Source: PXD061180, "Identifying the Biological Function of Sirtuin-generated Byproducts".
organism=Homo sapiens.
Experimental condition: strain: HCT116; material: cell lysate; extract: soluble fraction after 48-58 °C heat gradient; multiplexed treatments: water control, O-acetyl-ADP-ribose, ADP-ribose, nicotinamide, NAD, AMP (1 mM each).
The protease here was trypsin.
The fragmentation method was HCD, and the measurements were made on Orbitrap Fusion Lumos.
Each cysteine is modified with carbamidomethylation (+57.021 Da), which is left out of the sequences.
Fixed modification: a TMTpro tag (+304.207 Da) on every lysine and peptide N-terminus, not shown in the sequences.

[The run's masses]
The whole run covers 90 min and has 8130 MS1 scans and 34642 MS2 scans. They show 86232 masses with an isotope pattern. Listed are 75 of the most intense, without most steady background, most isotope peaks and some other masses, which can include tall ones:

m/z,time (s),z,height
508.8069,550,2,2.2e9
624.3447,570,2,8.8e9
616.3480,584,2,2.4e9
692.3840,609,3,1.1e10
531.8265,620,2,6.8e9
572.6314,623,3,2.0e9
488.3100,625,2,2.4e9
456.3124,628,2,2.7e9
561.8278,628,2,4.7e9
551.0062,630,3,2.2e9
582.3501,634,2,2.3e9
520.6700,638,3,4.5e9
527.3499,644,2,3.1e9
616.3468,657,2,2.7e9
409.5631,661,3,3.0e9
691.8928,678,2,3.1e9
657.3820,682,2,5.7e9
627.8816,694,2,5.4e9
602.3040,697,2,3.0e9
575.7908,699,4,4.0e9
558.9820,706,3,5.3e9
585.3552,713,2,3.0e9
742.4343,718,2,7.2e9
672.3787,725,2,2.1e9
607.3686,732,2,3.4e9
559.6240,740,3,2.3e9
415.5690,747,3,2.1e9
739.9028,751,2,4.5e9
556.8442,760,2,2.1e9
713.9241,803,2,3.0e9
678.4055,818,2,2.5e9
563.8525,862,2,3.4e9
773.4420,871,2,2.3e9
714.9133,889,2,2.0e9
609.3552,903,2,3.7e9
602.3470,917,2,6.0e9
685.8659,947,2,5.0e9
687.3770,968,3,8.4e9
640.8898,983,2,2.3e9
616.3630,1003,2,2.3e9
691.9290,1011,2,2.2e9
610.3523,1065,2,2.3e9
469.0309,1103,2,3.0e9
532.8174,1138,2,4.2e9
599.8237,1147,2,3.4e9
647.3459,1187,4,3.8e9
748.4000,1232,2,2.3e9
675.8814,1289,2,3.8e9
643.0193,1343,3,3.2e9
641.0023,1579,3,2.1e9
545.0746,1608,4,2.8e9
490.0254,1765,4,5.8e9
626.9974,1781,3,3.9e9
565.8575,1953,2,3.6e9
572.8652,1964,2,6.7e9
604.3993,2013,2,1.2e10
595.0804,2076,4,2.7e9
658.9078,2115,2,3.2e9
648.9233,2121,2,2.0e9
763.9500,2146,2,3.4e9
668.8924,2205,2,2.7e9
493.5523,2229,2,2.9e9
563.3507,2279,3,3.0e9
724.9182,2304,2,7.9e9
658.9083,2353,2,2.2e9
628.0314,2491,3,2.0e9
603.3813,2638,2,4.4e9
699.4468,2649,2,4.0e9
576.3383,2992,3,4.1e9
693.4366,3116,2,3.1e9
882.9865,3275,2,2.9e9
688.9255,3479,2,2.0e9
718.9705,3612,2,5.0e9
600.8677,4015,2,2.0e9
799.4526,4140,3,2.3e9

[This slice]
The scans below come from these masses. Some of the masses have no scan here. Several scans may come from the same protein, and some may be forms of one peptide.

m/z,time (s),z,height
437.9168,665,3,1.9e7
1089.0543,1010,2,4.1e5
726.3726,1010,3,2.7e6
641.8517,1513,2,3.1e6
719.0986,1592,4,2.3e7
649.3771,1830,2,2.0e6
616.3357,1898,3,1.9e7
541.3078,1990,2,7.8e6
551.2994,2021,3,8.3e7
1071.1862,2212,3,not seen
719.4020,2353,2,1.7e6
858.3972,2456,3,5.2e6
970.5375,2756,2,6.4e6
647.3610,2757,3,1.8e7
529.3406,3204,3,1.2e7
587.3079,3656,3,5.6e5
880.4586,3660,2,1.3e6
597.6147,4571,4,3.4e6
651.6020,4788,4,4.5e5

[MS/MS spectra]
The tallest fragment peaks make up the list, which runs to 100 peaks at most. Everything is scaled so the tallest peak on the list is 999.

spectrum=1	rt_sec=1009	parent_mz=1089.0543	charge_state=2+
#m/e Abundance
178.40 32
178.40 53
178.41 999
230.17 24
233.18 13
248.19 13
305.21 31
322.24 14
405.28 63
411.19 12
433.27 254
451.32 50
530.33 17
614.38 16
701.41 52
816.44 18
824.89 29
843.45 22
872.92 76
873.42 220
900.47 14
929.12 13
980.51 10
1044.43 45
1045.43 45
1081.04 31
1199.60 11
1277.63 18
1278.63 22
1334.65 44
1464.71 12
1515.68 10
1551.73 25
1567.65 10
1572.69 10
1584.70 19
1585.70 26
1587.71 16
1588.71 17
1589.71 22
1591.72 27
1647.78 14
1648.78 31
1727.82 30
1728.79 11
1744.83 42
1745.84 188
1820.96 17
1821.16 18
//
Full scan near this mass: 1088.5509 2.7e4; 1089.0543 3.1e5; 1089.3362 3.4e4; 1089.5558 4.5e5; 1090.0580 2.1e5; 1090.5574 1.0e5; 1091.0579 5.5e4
First choice: QPPSEGPSNYDSYK
Confidence: 0.99
Lower-ranked matches: none
Protein: Partitioning defective 3 homolog (PARD3, Q8TEW0)
Peaks accounted for: tag ion at 305.21; a1 at 405.28; int PPSE at 411.19; b1 at 433.27; y1 at 451.32; b2 at 530.33; y2 at 614.38; y3 at 701.41; y4 at 816.44; b5 at 843.45; y13^2 at 872.92; b6 at 900.47; b7-NH3 at 980.51; y8 at 1277.63; y8+i at 1278.63; y9 at 1334.65; y12 at 1647.78; y13-NH3 at 1727.82; y13 at 1744.83

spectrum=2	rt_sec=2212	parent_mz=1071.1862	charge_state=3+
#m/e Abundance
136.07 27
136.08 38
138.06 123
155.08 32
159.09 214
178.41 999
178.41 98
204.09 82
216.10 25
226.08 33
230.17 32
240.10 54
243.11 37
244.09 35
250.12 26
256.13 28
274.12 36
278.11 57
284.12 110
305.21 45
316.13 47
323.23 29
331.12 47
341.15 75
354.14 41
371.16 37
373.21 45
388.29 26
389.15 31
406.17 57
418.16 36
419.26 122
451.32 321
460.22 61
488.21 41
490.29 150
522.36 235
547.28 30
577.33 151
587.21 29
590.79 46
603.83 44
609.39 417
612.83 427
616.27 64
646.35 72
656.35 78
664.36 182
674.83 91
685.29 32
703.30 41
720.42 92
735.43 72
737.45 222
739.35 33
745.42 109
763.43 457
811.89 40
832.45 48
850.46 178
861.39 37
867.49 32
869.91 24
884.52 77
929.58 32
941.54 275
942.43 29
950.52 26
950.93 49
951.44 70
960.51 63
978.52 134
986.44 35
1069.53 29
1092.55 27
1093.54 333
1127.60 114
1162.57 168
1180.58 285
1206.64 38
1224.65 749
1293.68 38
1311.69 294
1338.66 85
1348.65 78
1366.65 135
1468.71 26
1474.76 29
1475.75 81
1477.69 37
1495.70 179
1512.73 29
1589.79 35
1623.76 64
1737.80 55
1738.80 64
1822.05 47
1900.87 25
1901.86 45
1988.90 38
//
First choice: NASSVSQDSWEQNYSPGEGFQSAK
Confidence: 0.99
Lower-ranked matches: none
Protein: Partitioning defective 3 homolog (PARD3, Q8TEW0)
Peaks accounted for: immonium Y at 136.08; int PG at 155.08; immonium W at 159.09; int SQ at 216.10; int QN at 243.11; int QD at 244.09; int NY-CO at 250.12; int SW at 274.12; int NY at 278.11; int PGE at 284.12; tag ion at 305.21; int WE at 316.13; int SQD at 331.12; int PGEG at 341.15; int SPGE at 371.16; int DSW at 389.15; int QNY at 406.17; int SQDS at 418.16; b1 at 419.26; y1 at 451.32; int PGEGF at 488.21; b2 at 490.29; y2 at 522.36; b3 at 577.33; y9-H2O^2 at 603.83; y3 at 609.39; y9^2 at 612.83; int PGEGFQ at 616.27; b4-H2O at 646.35; y10^2 at 656.35; b4 at 664.36; y4-NH3 at 720.42; a5 at 735.43; y4 at 737.45; b5-H2O at 745.42; b5 at 763.43; b6-H2O at 832.45; b6 at 850.46; y5-NH3 at 867.49; y5 at 884.52; y6 at 941.54; a7 at 950.52; b7-H2O at 960.51; b7 at 978.52; b8 at 1093.54; y8 at 1127.60; b9-H2O at 1162.57; b9 at 1180.58; y9-H2O at 1206.64; y9 at 1224.65; y10-H2O at 1293.68; y10 at 1311.69; a10 at 1338.66; b10-H2O at 1348.65; b10 at 1366.65; y11 at 1474.76; b11-H2O at 1477.69; b11 at 1495.70; b12 at 1623.76; b13 at 1737.80; b13+i at 1738.80; b14 at 1900.87; b14+i at 1901.86

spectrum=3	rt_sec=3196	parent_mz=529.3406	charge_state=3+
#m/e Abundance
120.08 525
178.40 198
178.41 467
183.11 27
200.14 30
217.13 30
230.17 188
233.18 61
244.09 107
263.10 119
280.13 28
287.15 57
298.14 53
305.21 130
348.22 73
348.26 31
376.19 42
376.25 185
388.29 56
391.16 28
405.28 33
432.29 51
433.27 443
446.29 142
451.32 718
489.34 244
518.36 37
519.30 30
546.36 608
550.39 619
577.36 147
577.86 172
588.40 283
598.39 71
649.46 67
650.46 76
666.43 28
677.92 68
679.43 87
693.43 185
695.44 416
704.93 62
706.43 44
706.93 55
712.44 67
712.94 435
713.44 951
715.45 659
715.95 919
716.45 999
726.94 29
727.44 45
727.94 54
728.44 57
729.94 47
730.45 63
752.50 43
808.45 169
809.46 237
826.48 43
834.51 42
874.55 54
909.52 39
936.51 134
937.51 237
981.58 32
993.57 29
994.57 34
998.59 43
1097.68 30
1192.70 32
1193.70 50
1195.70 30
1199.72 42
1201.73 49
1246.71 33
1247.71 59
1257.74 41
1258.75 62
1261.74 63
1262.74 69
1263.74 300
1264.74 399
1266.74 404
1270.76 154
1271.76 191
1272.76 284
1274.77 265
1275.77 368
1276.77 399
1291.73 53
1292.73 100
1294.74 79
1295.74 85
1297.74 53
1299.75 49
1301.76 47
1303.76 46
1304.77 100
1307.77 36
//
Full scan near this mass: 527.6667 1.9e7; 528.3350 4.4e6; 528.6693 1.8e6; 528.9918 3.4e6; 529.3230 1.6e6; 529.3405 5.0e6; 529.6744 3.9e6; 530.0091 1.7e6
First choice: AIVFRPFK
Confidence: 0.99
Lower-ranked matches: none
Protein: DNA-directed RNA polymerase II subunit RPB7 (POLR2G, P62487)
Peaks accounted for: immonium F at 120.08; tag ion at 305.21; y3^2 at 348.22; a1 at 348.26; b1 at 376.25; b5^2 at 446.29; y1 at 451.32; b2 at 489.34; b3 at 588.40; y2 at 598.39; y3 at 695.44; y4-NH3 at 834.51; b5-NH3 at 874.55; y5-NH3 at 981.58; y6 at 1097.68

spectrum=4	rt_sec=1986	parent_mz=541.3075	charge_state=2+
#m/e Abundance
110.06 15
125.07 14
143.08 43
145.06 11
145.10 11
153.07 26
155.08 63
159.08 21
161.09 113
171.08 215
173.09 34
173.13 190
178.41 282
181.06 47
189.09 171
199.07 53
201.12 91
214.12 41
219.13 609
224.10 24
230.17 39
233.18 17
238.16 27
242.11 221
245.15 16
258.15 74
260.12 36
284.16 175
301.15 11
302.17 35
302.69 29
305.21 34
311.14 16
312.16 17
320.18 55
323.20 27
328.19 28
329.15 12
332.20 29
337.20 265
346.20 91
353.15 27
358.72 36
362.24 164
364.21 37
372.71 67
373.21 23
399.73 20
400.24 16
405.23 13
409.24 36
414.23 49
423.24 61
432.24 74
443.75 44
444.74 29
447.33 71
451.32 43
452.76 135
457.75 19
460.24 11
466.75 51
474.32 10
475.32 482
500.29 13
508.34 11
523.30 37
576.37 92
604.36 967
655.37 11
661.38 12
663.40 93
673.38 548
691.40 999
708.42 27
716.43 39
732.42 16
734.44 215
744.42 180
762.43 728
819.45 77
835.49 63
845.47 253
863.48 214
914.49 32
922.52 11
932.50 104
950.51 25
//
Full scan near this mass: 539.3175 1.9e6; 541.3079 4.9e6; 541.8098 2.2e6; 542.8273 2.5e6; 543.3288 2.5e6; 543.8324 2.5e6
First choice: GLESATSL
Confidence: 0.99
Lower-ranked matches: none
Protein: Ribonuclease H2 subunit A (RNASEH2A, O75792)
Peaks accounted for: int AT-CO at 145.10; int AT-H2O at 155.08; int SA at 159.08; int TS-CO at 161.09; int TS-H2O at 171.08; int AT at 173.09; int TS at 189.09; y2-H2O at 201.12; y2 at 219.13; int SAT-H2O at 242.11; int SAT at 260.12; y3-H2O at 302.17; tag ion at 305.21; y3 at 320.18; b1 at 362.24; y4-H2O at 373.21; a2 at 447.33; y5-H2O at 460.24; b2 at 475.32; a3 at 576.37; b3 at 604.36; a4 at 663.40; b4-H2O at 673.38; b4 at 691.40; a5 at 734.44; b5-H2O at 744.42; b5 at 762.43; a6 at 835.49; b6-H2O at 845.47; b6 at 863.48; a7 at 922.52; b7-H2O at 932.50; b7 at 950.51

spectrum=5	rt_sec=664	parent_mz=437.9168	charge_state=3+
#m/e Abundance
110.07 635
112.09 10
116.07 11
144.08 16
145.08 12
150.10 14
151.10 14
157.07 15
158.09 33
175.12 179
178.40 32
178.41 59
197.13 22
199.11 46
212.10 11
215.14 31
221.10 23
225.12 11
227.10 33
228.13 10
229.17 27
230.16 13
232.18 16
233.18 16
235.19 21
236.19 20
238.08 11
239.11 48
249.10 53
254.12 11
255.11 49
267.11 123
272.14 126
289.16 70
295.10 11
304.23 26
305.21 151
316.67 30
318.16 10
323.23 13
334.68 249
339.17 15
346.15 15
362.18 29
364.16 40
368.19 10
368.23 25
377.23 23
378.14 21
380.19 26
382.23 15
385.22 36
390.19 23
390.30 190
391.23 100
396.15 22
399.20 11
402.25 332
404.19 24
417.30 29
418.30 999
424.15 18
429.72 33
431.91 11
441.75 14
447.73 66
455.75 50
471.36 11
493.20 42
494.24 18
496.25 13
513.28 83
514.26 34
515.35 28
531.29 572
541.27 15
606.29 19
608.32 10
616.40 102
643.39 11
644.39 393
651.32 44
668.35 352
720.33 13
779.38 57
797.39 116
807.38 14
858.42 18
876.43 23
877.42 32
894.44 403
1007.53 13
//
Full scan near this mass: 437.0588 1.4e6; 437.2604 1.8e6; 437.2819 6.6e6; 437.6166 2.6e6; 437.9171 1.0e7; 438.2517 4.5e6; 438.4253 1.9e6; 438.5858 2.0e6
First choice: LPEHEINR
Confidence: 0.99
Lower-ranked matches: none
Protein: Striatin (STRN, O43815)
Peaks accounted for: immonium H at 110.07; immonium R-NH3 at 112.09; y1-NH3 at 158.09; y1 at 175.12; int PE-CO at 199.11; int PE at 227.10; int IN at 228.13; int EH-CO at 239.11; int EH-H2O at 249.10; int EH at 267.11; y2-NH3 at 272.14; y2 at 289.16; tag ion at 305.21; y5^2 at 334.68; int PEH-H2O at 346.15; int HEI-H2O at 362.18; int PEH at 364.16; int EHE-H2O at 378.14; int HEI at 380.19; b4-H2O^2 at 382.23; y3-NH3 at 385.22; y6-H2O^2 at 390.19; a1 at 390.30; b4^2 at 391.23; int EHE at 396.15; y6^2 at 399.20; y3 at 402.25; b1 at 418.30; parent-H2O^3 at 431.91; y7^2 at 447.73; b5^2 at 455.75; int PEHE at 493.20; int HEIN at 494.24; y4-H2O at 513.28; y4-NH3 at 514.26; b2 at 515.35; y4 at 531.29; int PEHEI at 606.29; a3 at 616.40; b3 at 644.39; y5-NH3 at 651.32; y5 at 668.35; int PEHEIN at 720.33; y6-H2O at 779.38; y6 at 797.39; y7-H2O at 876.43; y7-NH3 at 877.42; y7 at 894.44

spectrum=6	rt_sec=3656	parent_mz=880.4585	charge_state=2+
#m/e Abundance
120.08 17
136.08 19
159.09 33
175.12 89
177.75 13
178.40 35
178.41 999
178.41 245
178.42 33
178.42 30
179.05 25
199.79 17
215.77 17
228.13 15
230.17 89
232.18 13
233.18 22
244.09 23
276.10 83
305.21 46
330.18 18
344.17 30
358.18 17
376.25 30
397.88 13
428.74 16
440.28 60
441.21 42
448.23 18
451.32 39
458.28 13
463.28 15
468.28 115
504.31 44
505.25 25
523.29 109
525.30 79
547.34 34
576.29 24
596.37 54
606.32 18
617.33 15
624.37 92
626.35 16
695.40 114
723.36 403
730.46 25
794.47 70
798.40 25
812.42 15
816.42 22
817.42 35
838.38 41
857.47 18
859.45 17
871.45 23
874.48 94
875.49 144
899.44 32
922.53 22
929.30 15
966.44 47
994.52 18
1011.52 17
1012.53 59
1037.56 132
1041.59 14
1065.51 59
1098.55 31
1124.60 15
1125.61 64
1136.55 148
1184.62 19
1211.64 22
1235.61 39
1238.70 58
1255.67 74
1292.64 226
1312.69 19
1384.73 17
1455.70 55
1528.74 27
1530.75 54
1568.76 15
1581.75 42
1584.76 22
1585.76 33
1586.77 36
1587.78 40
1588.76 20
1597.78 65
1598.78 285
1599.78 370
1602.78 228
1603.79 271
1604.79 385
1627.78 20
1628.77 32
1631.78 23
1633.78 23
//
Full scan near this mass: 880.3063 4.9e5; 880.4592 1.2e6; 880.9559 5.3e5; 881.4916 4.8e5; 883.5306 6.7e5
First choice: YGVAVQDFAGSWR
Confidence: 0.99
Lower-ranked matches: none
Protein: Calmin (CLMN, Q96JQ2)
Peaks accounted for: immonium F at 120.08; immonium Y at 136.08; immonium W at 159.09; y1 at 175.12; int GVA at 228.13; tag ion at 305.21; y2-NH3 at 344.17; a1 at 440.28; y3 at 448.23; b1 at 468.28; y4 at 505.25; b2 at 525.30; y5 at 576.29; a3 at 596.37; b3 at 624.37; b4 at 695.40; y6 at 723.36; b5 at 794.47; y7 at 838.38; parent-H2O^2 at 871.45; b6 at 922.53; y8 at 966.44; b7 at 1037.56; y9 at 1065.51; y10 at 1136.55; b8 at 1184.62; y11 at 1235.61; b9 at 1255.67; y12 at 1292.64; b10 at 1312.69; b12-NH3 at 1568.76

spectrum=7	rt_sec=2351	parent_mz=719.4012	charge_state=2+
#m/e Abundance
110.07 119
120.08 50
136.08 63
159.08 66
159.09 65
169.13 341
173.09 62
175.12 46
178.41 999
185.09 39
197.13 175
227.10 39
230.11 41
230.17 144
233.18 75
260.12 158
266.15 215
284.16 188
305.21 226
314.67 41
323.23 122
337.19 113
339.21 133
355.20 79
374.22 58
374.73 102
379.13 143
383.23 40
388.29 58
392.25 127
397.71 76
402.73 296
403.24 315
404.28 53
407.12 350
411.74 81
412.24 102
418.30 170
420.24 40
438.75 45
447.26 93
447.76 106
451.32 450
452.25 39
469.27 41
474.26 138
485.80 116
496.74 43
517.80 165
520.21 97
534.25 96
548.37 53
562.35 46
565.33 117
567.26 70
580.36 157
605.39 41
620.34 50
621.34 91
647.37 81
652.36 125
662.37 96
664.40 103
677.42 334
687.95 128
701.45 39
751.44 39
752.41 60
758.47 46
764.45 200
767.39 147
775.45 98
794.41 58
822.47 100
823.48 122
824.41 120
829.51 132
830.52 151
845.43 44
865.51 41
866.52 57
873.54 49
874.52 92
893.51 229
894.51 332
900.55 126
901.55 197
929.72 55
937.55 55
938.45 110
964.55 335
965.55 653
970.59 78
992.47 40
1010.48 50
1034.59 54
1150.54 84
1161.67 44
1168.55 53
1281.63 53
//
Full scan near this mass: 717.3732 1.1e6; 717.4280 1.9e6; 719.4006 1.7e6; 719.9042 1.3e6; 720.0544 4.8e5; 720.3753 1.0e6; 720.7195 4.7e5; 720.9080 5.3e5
First choice: LM(ox)VTGAAPVSAT
Confidence: 0.80
Lower-ranked matches: none
Protein: Long-chain-fatty-acid--CoA ligase 1 (ACSL1, P33121), if the peptide is right
Peaks accounted for: y2-H2O at 173.09; y3-H2O at 260.12; tag ion at 305.21; b1 at 418.30; y5 at 474.26; b2 at 565.33; b3 at 664.40; b4-CH4SO at 701.45; b5-CH4SO at 758.47; b5 at 822.47; b6-CH4SO at 829.51; a6 at 865.51; b6 at 893.51; b7-CH4SO at 900.55; b7 at 964.55

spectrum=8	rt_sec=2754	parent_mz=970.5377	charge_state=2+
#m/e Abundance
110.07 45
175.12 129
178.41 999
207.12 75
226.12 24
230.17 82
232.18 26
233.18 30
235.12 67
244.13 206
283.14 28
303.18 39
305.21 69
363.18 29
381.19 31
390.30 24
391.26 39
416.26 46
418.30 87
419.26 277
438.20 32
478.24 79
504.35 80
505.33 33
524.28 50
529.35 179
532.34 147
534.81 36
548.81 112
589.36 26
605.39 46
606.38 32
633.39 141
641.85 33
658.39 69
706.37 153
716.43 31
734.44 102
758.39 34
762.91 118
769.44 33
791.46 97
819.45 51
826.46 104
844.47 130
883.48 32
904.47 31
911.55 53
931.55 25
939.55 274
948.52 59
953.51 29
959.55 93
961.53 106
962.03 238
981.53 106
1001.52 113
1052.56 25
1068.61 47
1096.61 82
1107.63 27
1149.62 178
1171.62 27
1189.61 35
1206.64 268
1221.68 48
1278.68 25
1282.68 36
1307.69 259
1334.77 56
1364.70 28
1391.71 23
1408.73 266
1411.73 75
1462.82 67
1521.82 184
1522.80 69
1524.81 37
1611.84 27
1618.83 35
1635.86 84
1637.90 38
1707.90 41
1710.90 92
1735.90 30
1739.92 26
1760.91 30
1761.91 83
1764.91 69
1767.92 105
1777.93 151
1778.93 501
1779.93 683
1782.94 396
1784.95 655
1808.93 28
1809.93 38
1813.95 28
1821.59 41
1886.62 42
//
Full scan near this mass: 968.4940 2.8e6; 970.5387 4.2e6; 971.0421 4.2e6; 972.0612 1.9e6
First choice: NLTTGPAHWELLQR
Confidence: 0.99
Lower-ranked matches: none
Protein: Omega-amidase NIT2 (NIT2, Q9NQR4)
Peaks accounted for: immonium H at 110.07; y1 at 175.12; int GPA at 226.12; y2 at 303.18; tag ion at 305.21; int GPAH at 363.18; a1 at 391.26; y3 at 416.26; b1 at 419.26; a2 at 504.35; y4 at 529.35; b2 at 532.34; b8^2 at 548.81; a3 at 605.39; b3 at 633.39; b9^2 at 641.85; y5 at 658.39; b10^2 at 706.37; b4-H2O at 716.43; b4 at 734.44; b11^2 at 762.91; b5 at 791.46; b12^2 at 819.45; y6-H2O at 826.46; y6 at 844.47; b13^2 at 883.48; a7 at 931.55; b7 at 959.55; parent-H2O^2 at 961.53; parent-NH3^2 at 962.03; y7 at 981.53; y8 at 1052.56; a8 at 1068.61; b8 at 1096.61; y9 at 1149.62; y10-NH3 at 1189.61; y10 at 1206.64; b9 at 1282.68; y11 at 1307.69; y12-NH3 at 1391.71; y12 at 1408.73; b10 at 1411.73; y13 at 1521.82; b11 at 1524.81; b12 at 1637.90

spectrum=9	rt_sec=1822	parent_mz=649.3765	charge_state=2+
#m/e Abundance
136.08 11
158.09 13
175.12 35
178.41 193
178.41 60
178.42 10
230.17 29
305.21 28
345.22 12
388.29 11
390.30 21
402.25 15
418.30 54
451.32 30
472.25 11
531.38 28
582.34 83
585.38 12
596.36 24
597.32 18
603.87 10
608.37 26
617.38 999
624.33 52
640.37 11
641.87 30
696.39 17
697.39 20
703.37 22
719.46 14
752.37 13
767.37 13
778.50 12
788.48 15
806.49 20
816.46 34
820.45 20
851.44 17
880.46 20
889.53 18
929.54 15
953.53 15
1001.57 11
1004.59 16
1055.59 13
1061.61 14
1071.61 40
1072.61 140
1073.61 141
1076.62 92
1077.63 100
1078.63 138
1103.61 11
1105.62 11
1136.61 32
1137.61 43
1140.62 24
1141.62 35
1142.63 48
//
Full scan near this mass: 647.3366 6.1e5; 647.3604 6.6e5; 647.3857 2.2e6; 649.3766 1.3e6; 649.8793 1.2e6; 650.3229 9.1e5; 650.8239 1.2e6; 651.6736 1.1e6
First choice: LISTSM(ox)LGR
Confidence: 0.85
Lower-ranked matches: none
Protein: Ribonuclease H2 subunit A (RNASEH2A, O75792)
Peaks accounted for: y1-NH3 at 158.09; y1 at 175.12; tag ion at 305.21; y3 at 345.22; a1 at 390.30; b1 at 418.30; b2 at 531.38; parent-CH4SO^2 at 617.38; parent-H2O^2 at 640.37; y7-CH4SO at 703.37; b4 at 719.46; y7 at 767.37; a5 at 778.50; b5-H2O at 788.48; b5 at 806.49; y8-CH4SO at 816.46; y8 at 880.46; b6-CH4SO at 889.53; b6 at 953.53; b8-H2O at 1105.62

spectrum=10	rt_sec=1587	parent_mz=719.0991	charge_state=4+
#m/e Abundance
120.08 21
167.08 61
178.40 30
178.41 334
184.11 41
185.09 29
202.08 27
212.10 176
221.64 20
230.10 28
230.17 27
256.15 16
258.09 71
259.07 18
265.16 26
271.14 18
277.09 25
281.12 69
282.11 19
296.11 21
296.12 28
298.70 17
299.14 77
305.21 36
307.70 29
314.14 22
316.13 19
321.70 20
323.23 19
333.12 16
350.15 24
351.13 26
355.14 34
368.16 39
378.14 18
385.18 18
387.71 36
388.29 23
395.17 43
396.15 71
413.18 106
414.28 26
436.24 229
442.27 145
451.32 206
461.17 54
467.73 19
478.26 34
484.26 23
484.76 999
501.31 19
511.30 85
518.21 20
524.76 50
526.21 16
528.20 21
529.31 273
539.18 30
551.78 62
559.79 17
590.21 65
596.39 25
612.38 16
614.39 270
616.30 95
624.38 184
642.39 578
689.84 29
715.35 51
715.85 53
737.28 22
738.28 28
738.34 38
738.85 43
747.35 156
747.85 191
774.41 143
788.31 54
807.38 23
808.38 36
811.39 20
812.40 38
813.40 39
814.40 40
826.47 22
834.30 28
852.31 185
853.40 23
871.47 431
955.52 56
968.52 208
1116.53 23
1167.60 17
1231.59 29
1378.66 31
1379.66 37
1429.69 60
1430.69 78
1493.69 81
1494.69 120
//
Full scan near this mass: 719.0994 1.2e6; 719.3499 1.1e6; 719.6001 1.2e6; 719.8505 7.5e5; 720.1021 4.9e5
First choice: HSIPSEM(ox)EFDPNSNPPCYK
Confidence: 0.99
Lower-ranked matches: none
Protein: DNA-directed RNA polymerase II subunit RPB7 (POLR2G, P62487)
Peaks accounted for: immonium F at 120.08; int PS-H2O at 167.08; int PN-CO at 184.11; int PS at 185.09; int NS at 202.08; int PN at 212.10; b1^2 at 221.64; int PC-CO at 230.10; b2-H2O^2 at 256.15; int PC at 258.09; int EM(ox)-H2O at 259.07; b2^2 at 265.16; int EM(ox) at 277.09; int PNS-H2O at 281.12; int PSE-H2O at 296.12; int PNS at 299.14; tag ion at 305.21; int PSE at 314.14; int NSN at 316.13; b3^2 at 321.70; int PPC at 355.14; y3^2 at 387.71; int PNSN at 413.18; a1 at 414.28; y4^2 at 436.24; b1 at 442.27; y1 at 451.32; int PSEM(ox) at 461.17; b6^2 at 478.26; y5^2 at 484.76; a2 at 501.31; b2-H2O at 511.30; int PPCY at 518.21; b2 at 529.31; int M(ox)EFD at 539.18; b7^2 at 551.78; int PSEM(ox)E at 590.21; y2 at 614.39; b8^2 at 616.30; b3-H2O at 624.38; b3 at 642.39; b9^2 at 689.84; int PSEM(ox)EF at 737.28; b10-H2O^2 at 738.34; b10-H2O^2+i at 738.85; b10^2 at 747.35; b10^2+i at 747.85; y3 at 774.41; b5 at 826.47; y4 at 871.47; b6 at 955.52; y5 at 968.52; b8-CH4SO at 1167.60; b8 at 1231.59; b9 at 1378.66; b9+i at 1379.66; b10-CH4SO at 1429.69; b10-CH4SO+i at 1430.69; b10 at 1493.69; b10+i at 1494.69

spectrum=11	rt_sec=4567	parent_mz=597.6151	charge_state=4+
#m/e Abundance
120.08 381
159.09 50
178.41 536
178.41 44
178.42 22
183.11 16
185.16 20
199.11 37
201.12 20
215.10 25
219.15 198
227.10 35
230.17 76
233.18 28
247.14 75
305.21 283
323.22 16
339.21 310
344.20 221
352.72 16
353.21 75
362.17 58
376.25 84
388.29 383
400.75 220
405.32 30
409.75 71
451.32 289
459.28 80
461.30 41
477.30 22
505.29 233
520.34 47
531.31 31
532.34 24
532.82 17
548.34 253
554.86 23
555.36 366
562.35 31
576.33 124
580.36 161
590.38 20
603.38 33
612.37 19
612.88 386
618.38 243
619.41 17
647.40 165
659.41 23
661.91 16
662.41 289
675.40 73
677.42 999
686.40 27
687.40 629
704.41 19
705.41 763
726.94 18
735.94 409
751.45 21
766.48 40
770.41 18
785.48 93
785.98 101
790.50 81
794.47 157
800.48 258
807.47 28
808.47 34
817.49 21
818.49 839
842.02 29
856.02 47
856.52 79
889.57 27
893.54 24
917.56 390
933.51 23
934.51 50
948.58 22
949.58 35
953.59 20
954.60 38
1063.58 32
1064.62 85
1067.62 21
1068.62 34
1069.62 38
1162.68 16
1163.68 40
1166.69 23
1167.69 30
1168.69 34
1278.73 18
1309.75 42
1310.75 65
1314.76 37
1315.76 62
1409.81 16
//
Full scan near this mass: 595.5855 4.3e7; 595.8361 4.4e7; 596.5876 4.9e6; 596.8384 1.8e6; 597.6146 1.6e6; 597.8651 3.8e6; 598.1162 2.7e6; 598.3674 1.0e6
First choice: AELSLVFVDKPEK
Confidence: 0.99
Lower-ranked matches: none
Protein: Long-chain-fatty-acid--CoA ligase 1 (ACSL1, P33121)
Peaks accounted for: immonium F at 120.08; int LS-H2O at 183.11; int PE-CO at 199.11; int LS at 201.12; int VD at 215.10; int VF-CO at 219.15; int PE at 227.10; int VF at 247.14; tag ion at 305.21; y3^2 at 339.21; int FVD at 362.17; b1 at 376.25; y1 at 451.32; a2 at 477.30; b2 at 505.29; int DK-CO at 520.34; int DK at 548.34; y4^2 at 555.36; y2-H2O at 562.35; y2 at 580.36; a3 at 590.38; y5^2 at 612.88; b3 at 618.38; int VDK at 647.40; y3-H2O at 659.41; y6^2 at 662.41; y3 at 677.42; b4-H2O at 687.40; b4 at 705.41; y7-H2O^2 at 726.94; y7^2 at 735.94; y8^2 at 785.48; y8^2+i at 785.98; a5 at 790.50; int FVDK at 794.47; b5-H2O at 800.48; b5 at 818.49; y9^2 at 842.02; b10^2 at 856.02; b10^2+i at 856.52; a6 at 889.57; b6 at 917.56; b7 at 1064.62; b9 at 1278.73

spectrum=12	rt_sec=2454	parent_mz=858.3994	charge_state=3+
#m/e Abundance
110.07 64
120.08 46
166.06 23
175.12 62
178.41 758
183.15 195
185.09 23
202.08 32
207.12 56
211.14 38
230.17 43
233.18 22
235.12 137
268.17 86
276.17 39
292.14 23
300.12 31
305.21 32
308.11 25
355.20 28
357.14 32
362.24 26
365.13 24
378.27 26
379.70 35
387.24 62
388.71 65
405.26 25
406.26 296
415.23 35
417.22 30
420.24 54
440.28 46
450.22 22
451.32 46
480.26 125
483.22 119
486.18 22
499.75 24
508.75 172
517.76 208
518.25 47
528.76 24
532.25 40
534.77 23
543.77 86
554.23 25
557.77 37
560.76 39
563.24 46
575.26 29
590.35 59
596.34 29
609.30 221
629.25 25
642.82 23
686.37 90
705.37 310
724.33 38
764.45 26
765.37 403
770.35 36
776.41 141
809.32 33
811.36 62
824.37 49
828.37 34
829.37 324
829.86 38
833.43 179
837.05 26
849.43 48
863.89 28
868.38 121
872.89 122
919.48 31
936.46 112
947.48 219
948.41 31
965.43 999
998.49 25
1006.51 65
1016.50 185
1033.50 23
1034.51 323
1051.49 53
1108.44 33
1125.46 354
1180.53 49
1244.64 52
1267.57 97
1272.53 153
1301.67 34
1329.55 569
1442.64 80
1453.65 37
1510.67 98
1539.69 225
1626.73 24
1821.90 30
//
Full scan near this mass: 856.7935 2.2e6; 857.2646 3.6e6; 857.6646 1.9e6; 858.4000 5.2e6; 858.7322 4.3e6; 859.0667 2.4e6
First choice: TPSDAGNSPIGFCPGSDEGFTR
Confidence: 0.99
Lower-ranked matches: none
Protein: Syntabulin (SYBU, Q9NX95)
Peaks accounted for: immonium F at 120.08; y1 at 175.12; int PI-CO at 183.15; int PS at 185.09; int NS at 202.08; int PI at 211.14; int PIG at 268.17; y2 at 276.17; int PSD at 300.12; tag ion at 305.21; int FC at 308.11; int SPIG at 355.20; int PGSD at 357.14; int GFC at 365.13; a1 at 378.27; b1 at 406.26; int PIGF at 415.23; y4 at 480.26; y9^2 at 483.22; int PGSDE at 486.18; y10-H2O^2 at 554.23; y10^2 at 563.24; int PIGFC at 575.26; b3 at 590.35; y5 at 609.30; b4 at 705.37; y6 at 724.33; y14^2 at 770.35; b5 at 776.41; y7 at 811.36; b6 at 833.43; y8 at 868.38; a7 at 919.48; b7 at 947.48; y9-NH3 at 948.41; y9 at 965.43; a8 at 1006.51; b8-H2O at 1016.50; b8 at 1034.51; y10-NH3 at 1108.44; y10 at 1125.46; b10 at 1244.64; y11 at 1272.53; b11 at 1301.67; y12 at 1329.55; y13 at 1442.64; y14 at 1539.69; y15 at 1626.73

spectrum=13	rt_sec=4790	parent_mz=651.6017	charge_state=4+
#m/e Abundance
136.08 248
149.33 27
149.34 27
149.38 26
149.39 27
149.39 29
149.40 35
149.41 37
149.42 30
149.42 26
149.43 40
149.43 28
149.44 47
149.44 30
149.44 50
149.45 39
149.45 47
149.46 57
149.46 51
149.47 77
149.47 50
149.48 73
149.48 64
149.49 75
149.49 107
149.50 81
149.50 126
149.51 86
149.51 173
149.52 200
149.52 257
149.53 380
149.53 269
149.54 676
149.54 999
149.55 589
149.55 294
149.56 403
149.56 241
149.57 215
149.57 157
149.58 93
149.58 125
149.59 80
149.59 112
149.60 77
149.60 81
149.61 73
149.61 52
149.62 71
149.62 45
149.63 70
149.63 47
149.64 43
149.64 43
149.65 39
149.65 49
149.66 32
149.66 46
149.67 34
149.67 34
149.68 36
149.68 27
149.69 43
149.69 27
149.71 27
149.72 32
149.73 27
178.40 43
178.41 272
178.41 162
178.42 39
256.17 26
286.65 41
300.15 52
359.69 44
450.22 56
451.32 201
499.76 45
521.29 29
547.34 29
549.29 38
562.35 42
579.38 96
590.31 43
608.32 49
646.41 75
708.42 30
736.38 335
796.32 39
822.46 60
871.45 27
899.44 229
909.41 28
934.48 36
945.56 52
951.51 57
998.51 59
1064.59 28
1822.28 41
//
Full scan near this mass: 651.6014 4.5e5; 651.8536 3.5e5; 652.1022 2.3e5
First choice: DTSQYVVGELAALENEQK selected as M+1
Confidence: 0.90
Lower-ranked matches: none
Protein: EH domain-binding protein 1 (EHBP1, Q8NDI1)
Peaks accounted for: immonium Y at 136.08; y1 at 451.32; b2 at 521.29; y2-NH3 at 562.35; y2 at 579.38; b3-H2O at 590.31; b3 at 608.32; y3 at 708.42; b4 at 736.38; y4 at 822.46; a5 at 871.45; b5 at 899.44; y5-NH3 at 934.48; y5 at 951.51; b6 at 998.51; y6 at 1064.59

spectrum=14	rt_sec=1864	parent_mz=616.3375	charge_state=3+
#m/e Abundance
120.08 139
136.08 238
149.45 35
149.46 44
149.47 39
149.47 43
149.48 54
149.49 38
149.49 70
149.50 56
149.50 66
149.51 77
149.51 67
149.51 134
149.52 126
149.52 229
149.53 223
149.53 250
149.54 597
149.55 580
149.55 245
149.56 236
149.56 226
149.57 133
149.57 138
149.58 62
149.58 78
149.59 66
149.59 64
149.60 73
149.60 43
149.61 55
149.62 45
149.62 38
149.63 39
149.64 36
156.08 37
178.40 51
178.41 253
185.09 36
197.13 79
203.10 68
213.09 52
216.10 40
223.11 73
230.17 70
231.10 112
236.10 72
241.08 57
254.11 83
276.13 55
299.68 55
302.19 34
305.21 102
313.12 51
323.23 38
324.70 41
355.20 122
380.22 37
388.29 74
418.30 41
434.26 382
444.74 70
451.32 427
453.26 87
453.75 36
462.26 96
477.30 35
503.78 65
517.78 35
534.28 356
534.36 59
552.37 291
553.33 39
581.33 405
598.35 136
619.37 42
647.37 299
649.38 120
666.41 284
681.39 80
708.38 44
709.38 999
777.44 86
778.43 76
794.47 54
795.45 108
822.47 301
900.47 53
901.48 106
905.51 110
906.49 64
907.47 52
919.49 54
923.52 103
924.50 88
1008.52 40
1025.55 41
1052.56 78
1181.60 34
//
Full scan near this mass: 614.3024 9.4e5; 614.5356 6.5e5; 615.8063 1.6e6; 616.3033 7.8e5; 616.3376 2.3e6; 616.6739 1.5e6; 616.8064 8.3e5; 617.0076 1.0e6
First choice: EFQLTEENTK
Confidence: 0.99
Lower-ranked matches: none
Protein: Poly(A) RNA polymerase, mitochondrial (MTPAP, Q9NVV4)
Peaks accounted for: immonium F at 120.08; tag ion at 305.21; y3-H2O^2 at 324.70; b1 at 434.26; y1 at 451.32; y5-H2O^2 at 453.75; y2-H2O at 534.36; y2 at 552.37; a2 at 553.33; b2 at 581.33; y3-NH3 at 649.38; y3 at 666.41; a3 at 681.39; b3 at 709.38; y4-H2O at 777.44; y4-NH3 at 778.43; a4 at 794.47; y4 at 795.45; b4 at 822.47; b5-H2O at 905.51; b5-NH3 at 906.49; y5-NH3 at 907.47; b5 at 923.52; y5 at 924.50; y6-NH3 at 1008.52; y6 at 1025.55; b6 at 1052.56; b7 at 1181.60

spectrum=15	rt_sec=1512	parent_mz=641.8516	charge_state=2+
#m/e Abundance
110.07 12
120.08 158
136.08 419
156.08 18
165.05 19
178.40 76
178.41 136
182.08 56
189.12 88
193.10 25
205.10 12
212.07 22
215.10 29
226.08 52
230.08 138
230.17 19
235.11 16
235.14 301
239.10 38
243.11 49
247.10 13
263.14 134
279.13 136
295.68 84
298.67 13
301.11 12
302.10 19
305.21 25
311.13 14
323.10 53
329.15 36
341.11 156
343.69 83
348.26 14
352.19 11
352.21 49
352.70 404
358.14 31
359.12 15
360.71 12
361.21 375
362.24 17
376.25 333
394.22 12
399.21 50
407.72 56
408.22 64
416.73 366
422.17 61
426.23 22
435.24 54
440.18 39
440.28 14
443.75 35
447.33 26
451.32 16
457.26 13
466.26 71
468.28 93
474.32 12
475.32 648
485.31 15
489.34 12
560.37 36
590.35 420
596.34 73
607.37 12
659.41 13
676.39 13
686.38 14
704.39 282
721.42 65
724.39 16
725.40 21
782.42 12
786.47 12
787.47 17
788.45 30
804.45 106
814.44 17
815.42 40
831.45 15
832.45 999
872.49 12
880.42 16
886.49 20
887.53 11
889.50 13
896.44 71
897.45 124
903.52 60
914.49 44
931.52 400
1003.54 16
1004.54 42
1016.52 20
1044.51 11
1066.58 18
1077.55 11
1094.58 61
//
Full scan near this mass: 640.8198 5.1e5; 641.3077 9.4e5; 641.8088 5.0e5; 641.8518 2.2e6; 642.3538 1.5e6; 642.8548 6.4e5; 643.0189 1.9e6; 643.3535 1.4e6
First choice: AVDNQVYVA
Confidence: 0.99
Lower-ranked matches: none
Protein: Omega-amidase NIT2 (NIT2, Q9NQR4)
Peaks accounted for: immonium Y at 136.08; y2 at 189.12; int VD at 215.10; int DN at 230.08; int VY-CO at 235.14; int NQ at 243.11; int VY at 263.14; tag ion at 305.21; int VDN at 329.15; a1 at 348.26; y3 at 352.19; int DNQ at 358.14; b1 at 376.25; a2 at 447.33; b2 at 475.32; b3 at 590.35; a4 at 676.39; b4-H2O at 686.38; b4 at 704.39; a5 at 804.45; b5-H2O at 814.44; b5-NH3 at 815.42; b5 at 832.45; a6 at 903.52; b6-NH3 at 914.49; b6 at 931.52; a7 at 1066.58; b7-NH3 at 1077.55; b7 at 1094.58

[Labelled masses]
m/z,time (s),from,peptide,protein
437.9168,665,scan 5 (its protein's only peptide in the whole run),LPEHEINR,STRN (rests on one peptide)
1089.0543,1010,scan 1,QPPSEGPSNYDSYK,PARD3
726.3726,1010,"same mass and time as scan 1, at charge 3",QPPSEGPSNYDSYK,PARD3
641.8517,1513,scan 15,AVDNQVYVA,NIT2
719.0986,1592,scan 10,HSIPSEM(ox)EFDPNSNPPCYK,POLR2G
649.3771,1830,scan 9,LISTSM(ox)LGR,RNASEH2A
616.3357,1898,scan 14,EFQLTEENTK,MTPAP
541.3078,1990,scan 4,GLESATSL,RNASEH2A
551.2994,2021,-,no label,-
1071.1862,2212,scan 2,NASSVSQDSWEQNYSPGEGFQSAK,PARD3
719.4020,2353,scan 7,LM(ox)VTGAAPVSAT (uncertain),"ACSL1, if the peptide is right"
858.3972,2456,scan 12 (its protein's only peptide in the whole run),TPSDAGNSPIGFCPGSDEGFTR,SYBU (rests on one peptide)
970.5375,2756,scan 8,NLTTGPAHWELLQR,NIT2
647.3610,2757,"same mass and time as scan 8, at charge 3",NLTTGPAHWELLQR,NIT2
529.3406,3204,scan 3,AIVFRPFK,POLR2G
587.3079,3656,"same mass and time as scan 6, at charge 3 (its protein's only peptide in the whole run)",YGVAVQDFAGSWR,CLMN (rests on one peptide)
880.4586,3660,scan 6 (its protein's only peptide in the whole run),YGVAVQDFAGSWR,CLMN (rests on one peptide)
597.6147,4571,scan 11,AELSLVFVDKPEK,ACSL1
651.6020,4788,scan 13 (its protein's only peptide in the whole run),DTSQYVVGELAALENEQK selected as M+1,EHBP1 (rests on one peptide)

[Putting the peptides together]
- Scans 1 and 2: 2 peptides of Partitioning defective 3 homolog (PARD3, Q8TEW0). These scans cover residues 1231-1254 and 1301-1314 of its 1356 residues.
- Scans 3 and 10: 2 peptides of DNA-directed RNA polymerase II subunit RPB7 (POLR2G, P62487). These scans cover residues 74-81 and 111-129 of its 172 residues.
- Scans 4 and 9: 2 peptides of Ribonuclease H2 subunit A (RNASEH2A, O75792). These scans cover residues 100-108 and 292-299 of its 299 residues.
- Scans 8 and 15: 2 peptides of Omega-amidase NIT2 (NIT2, Q9NQR4). These scans cover residues 180-193 and 196-204 of its 276 residues.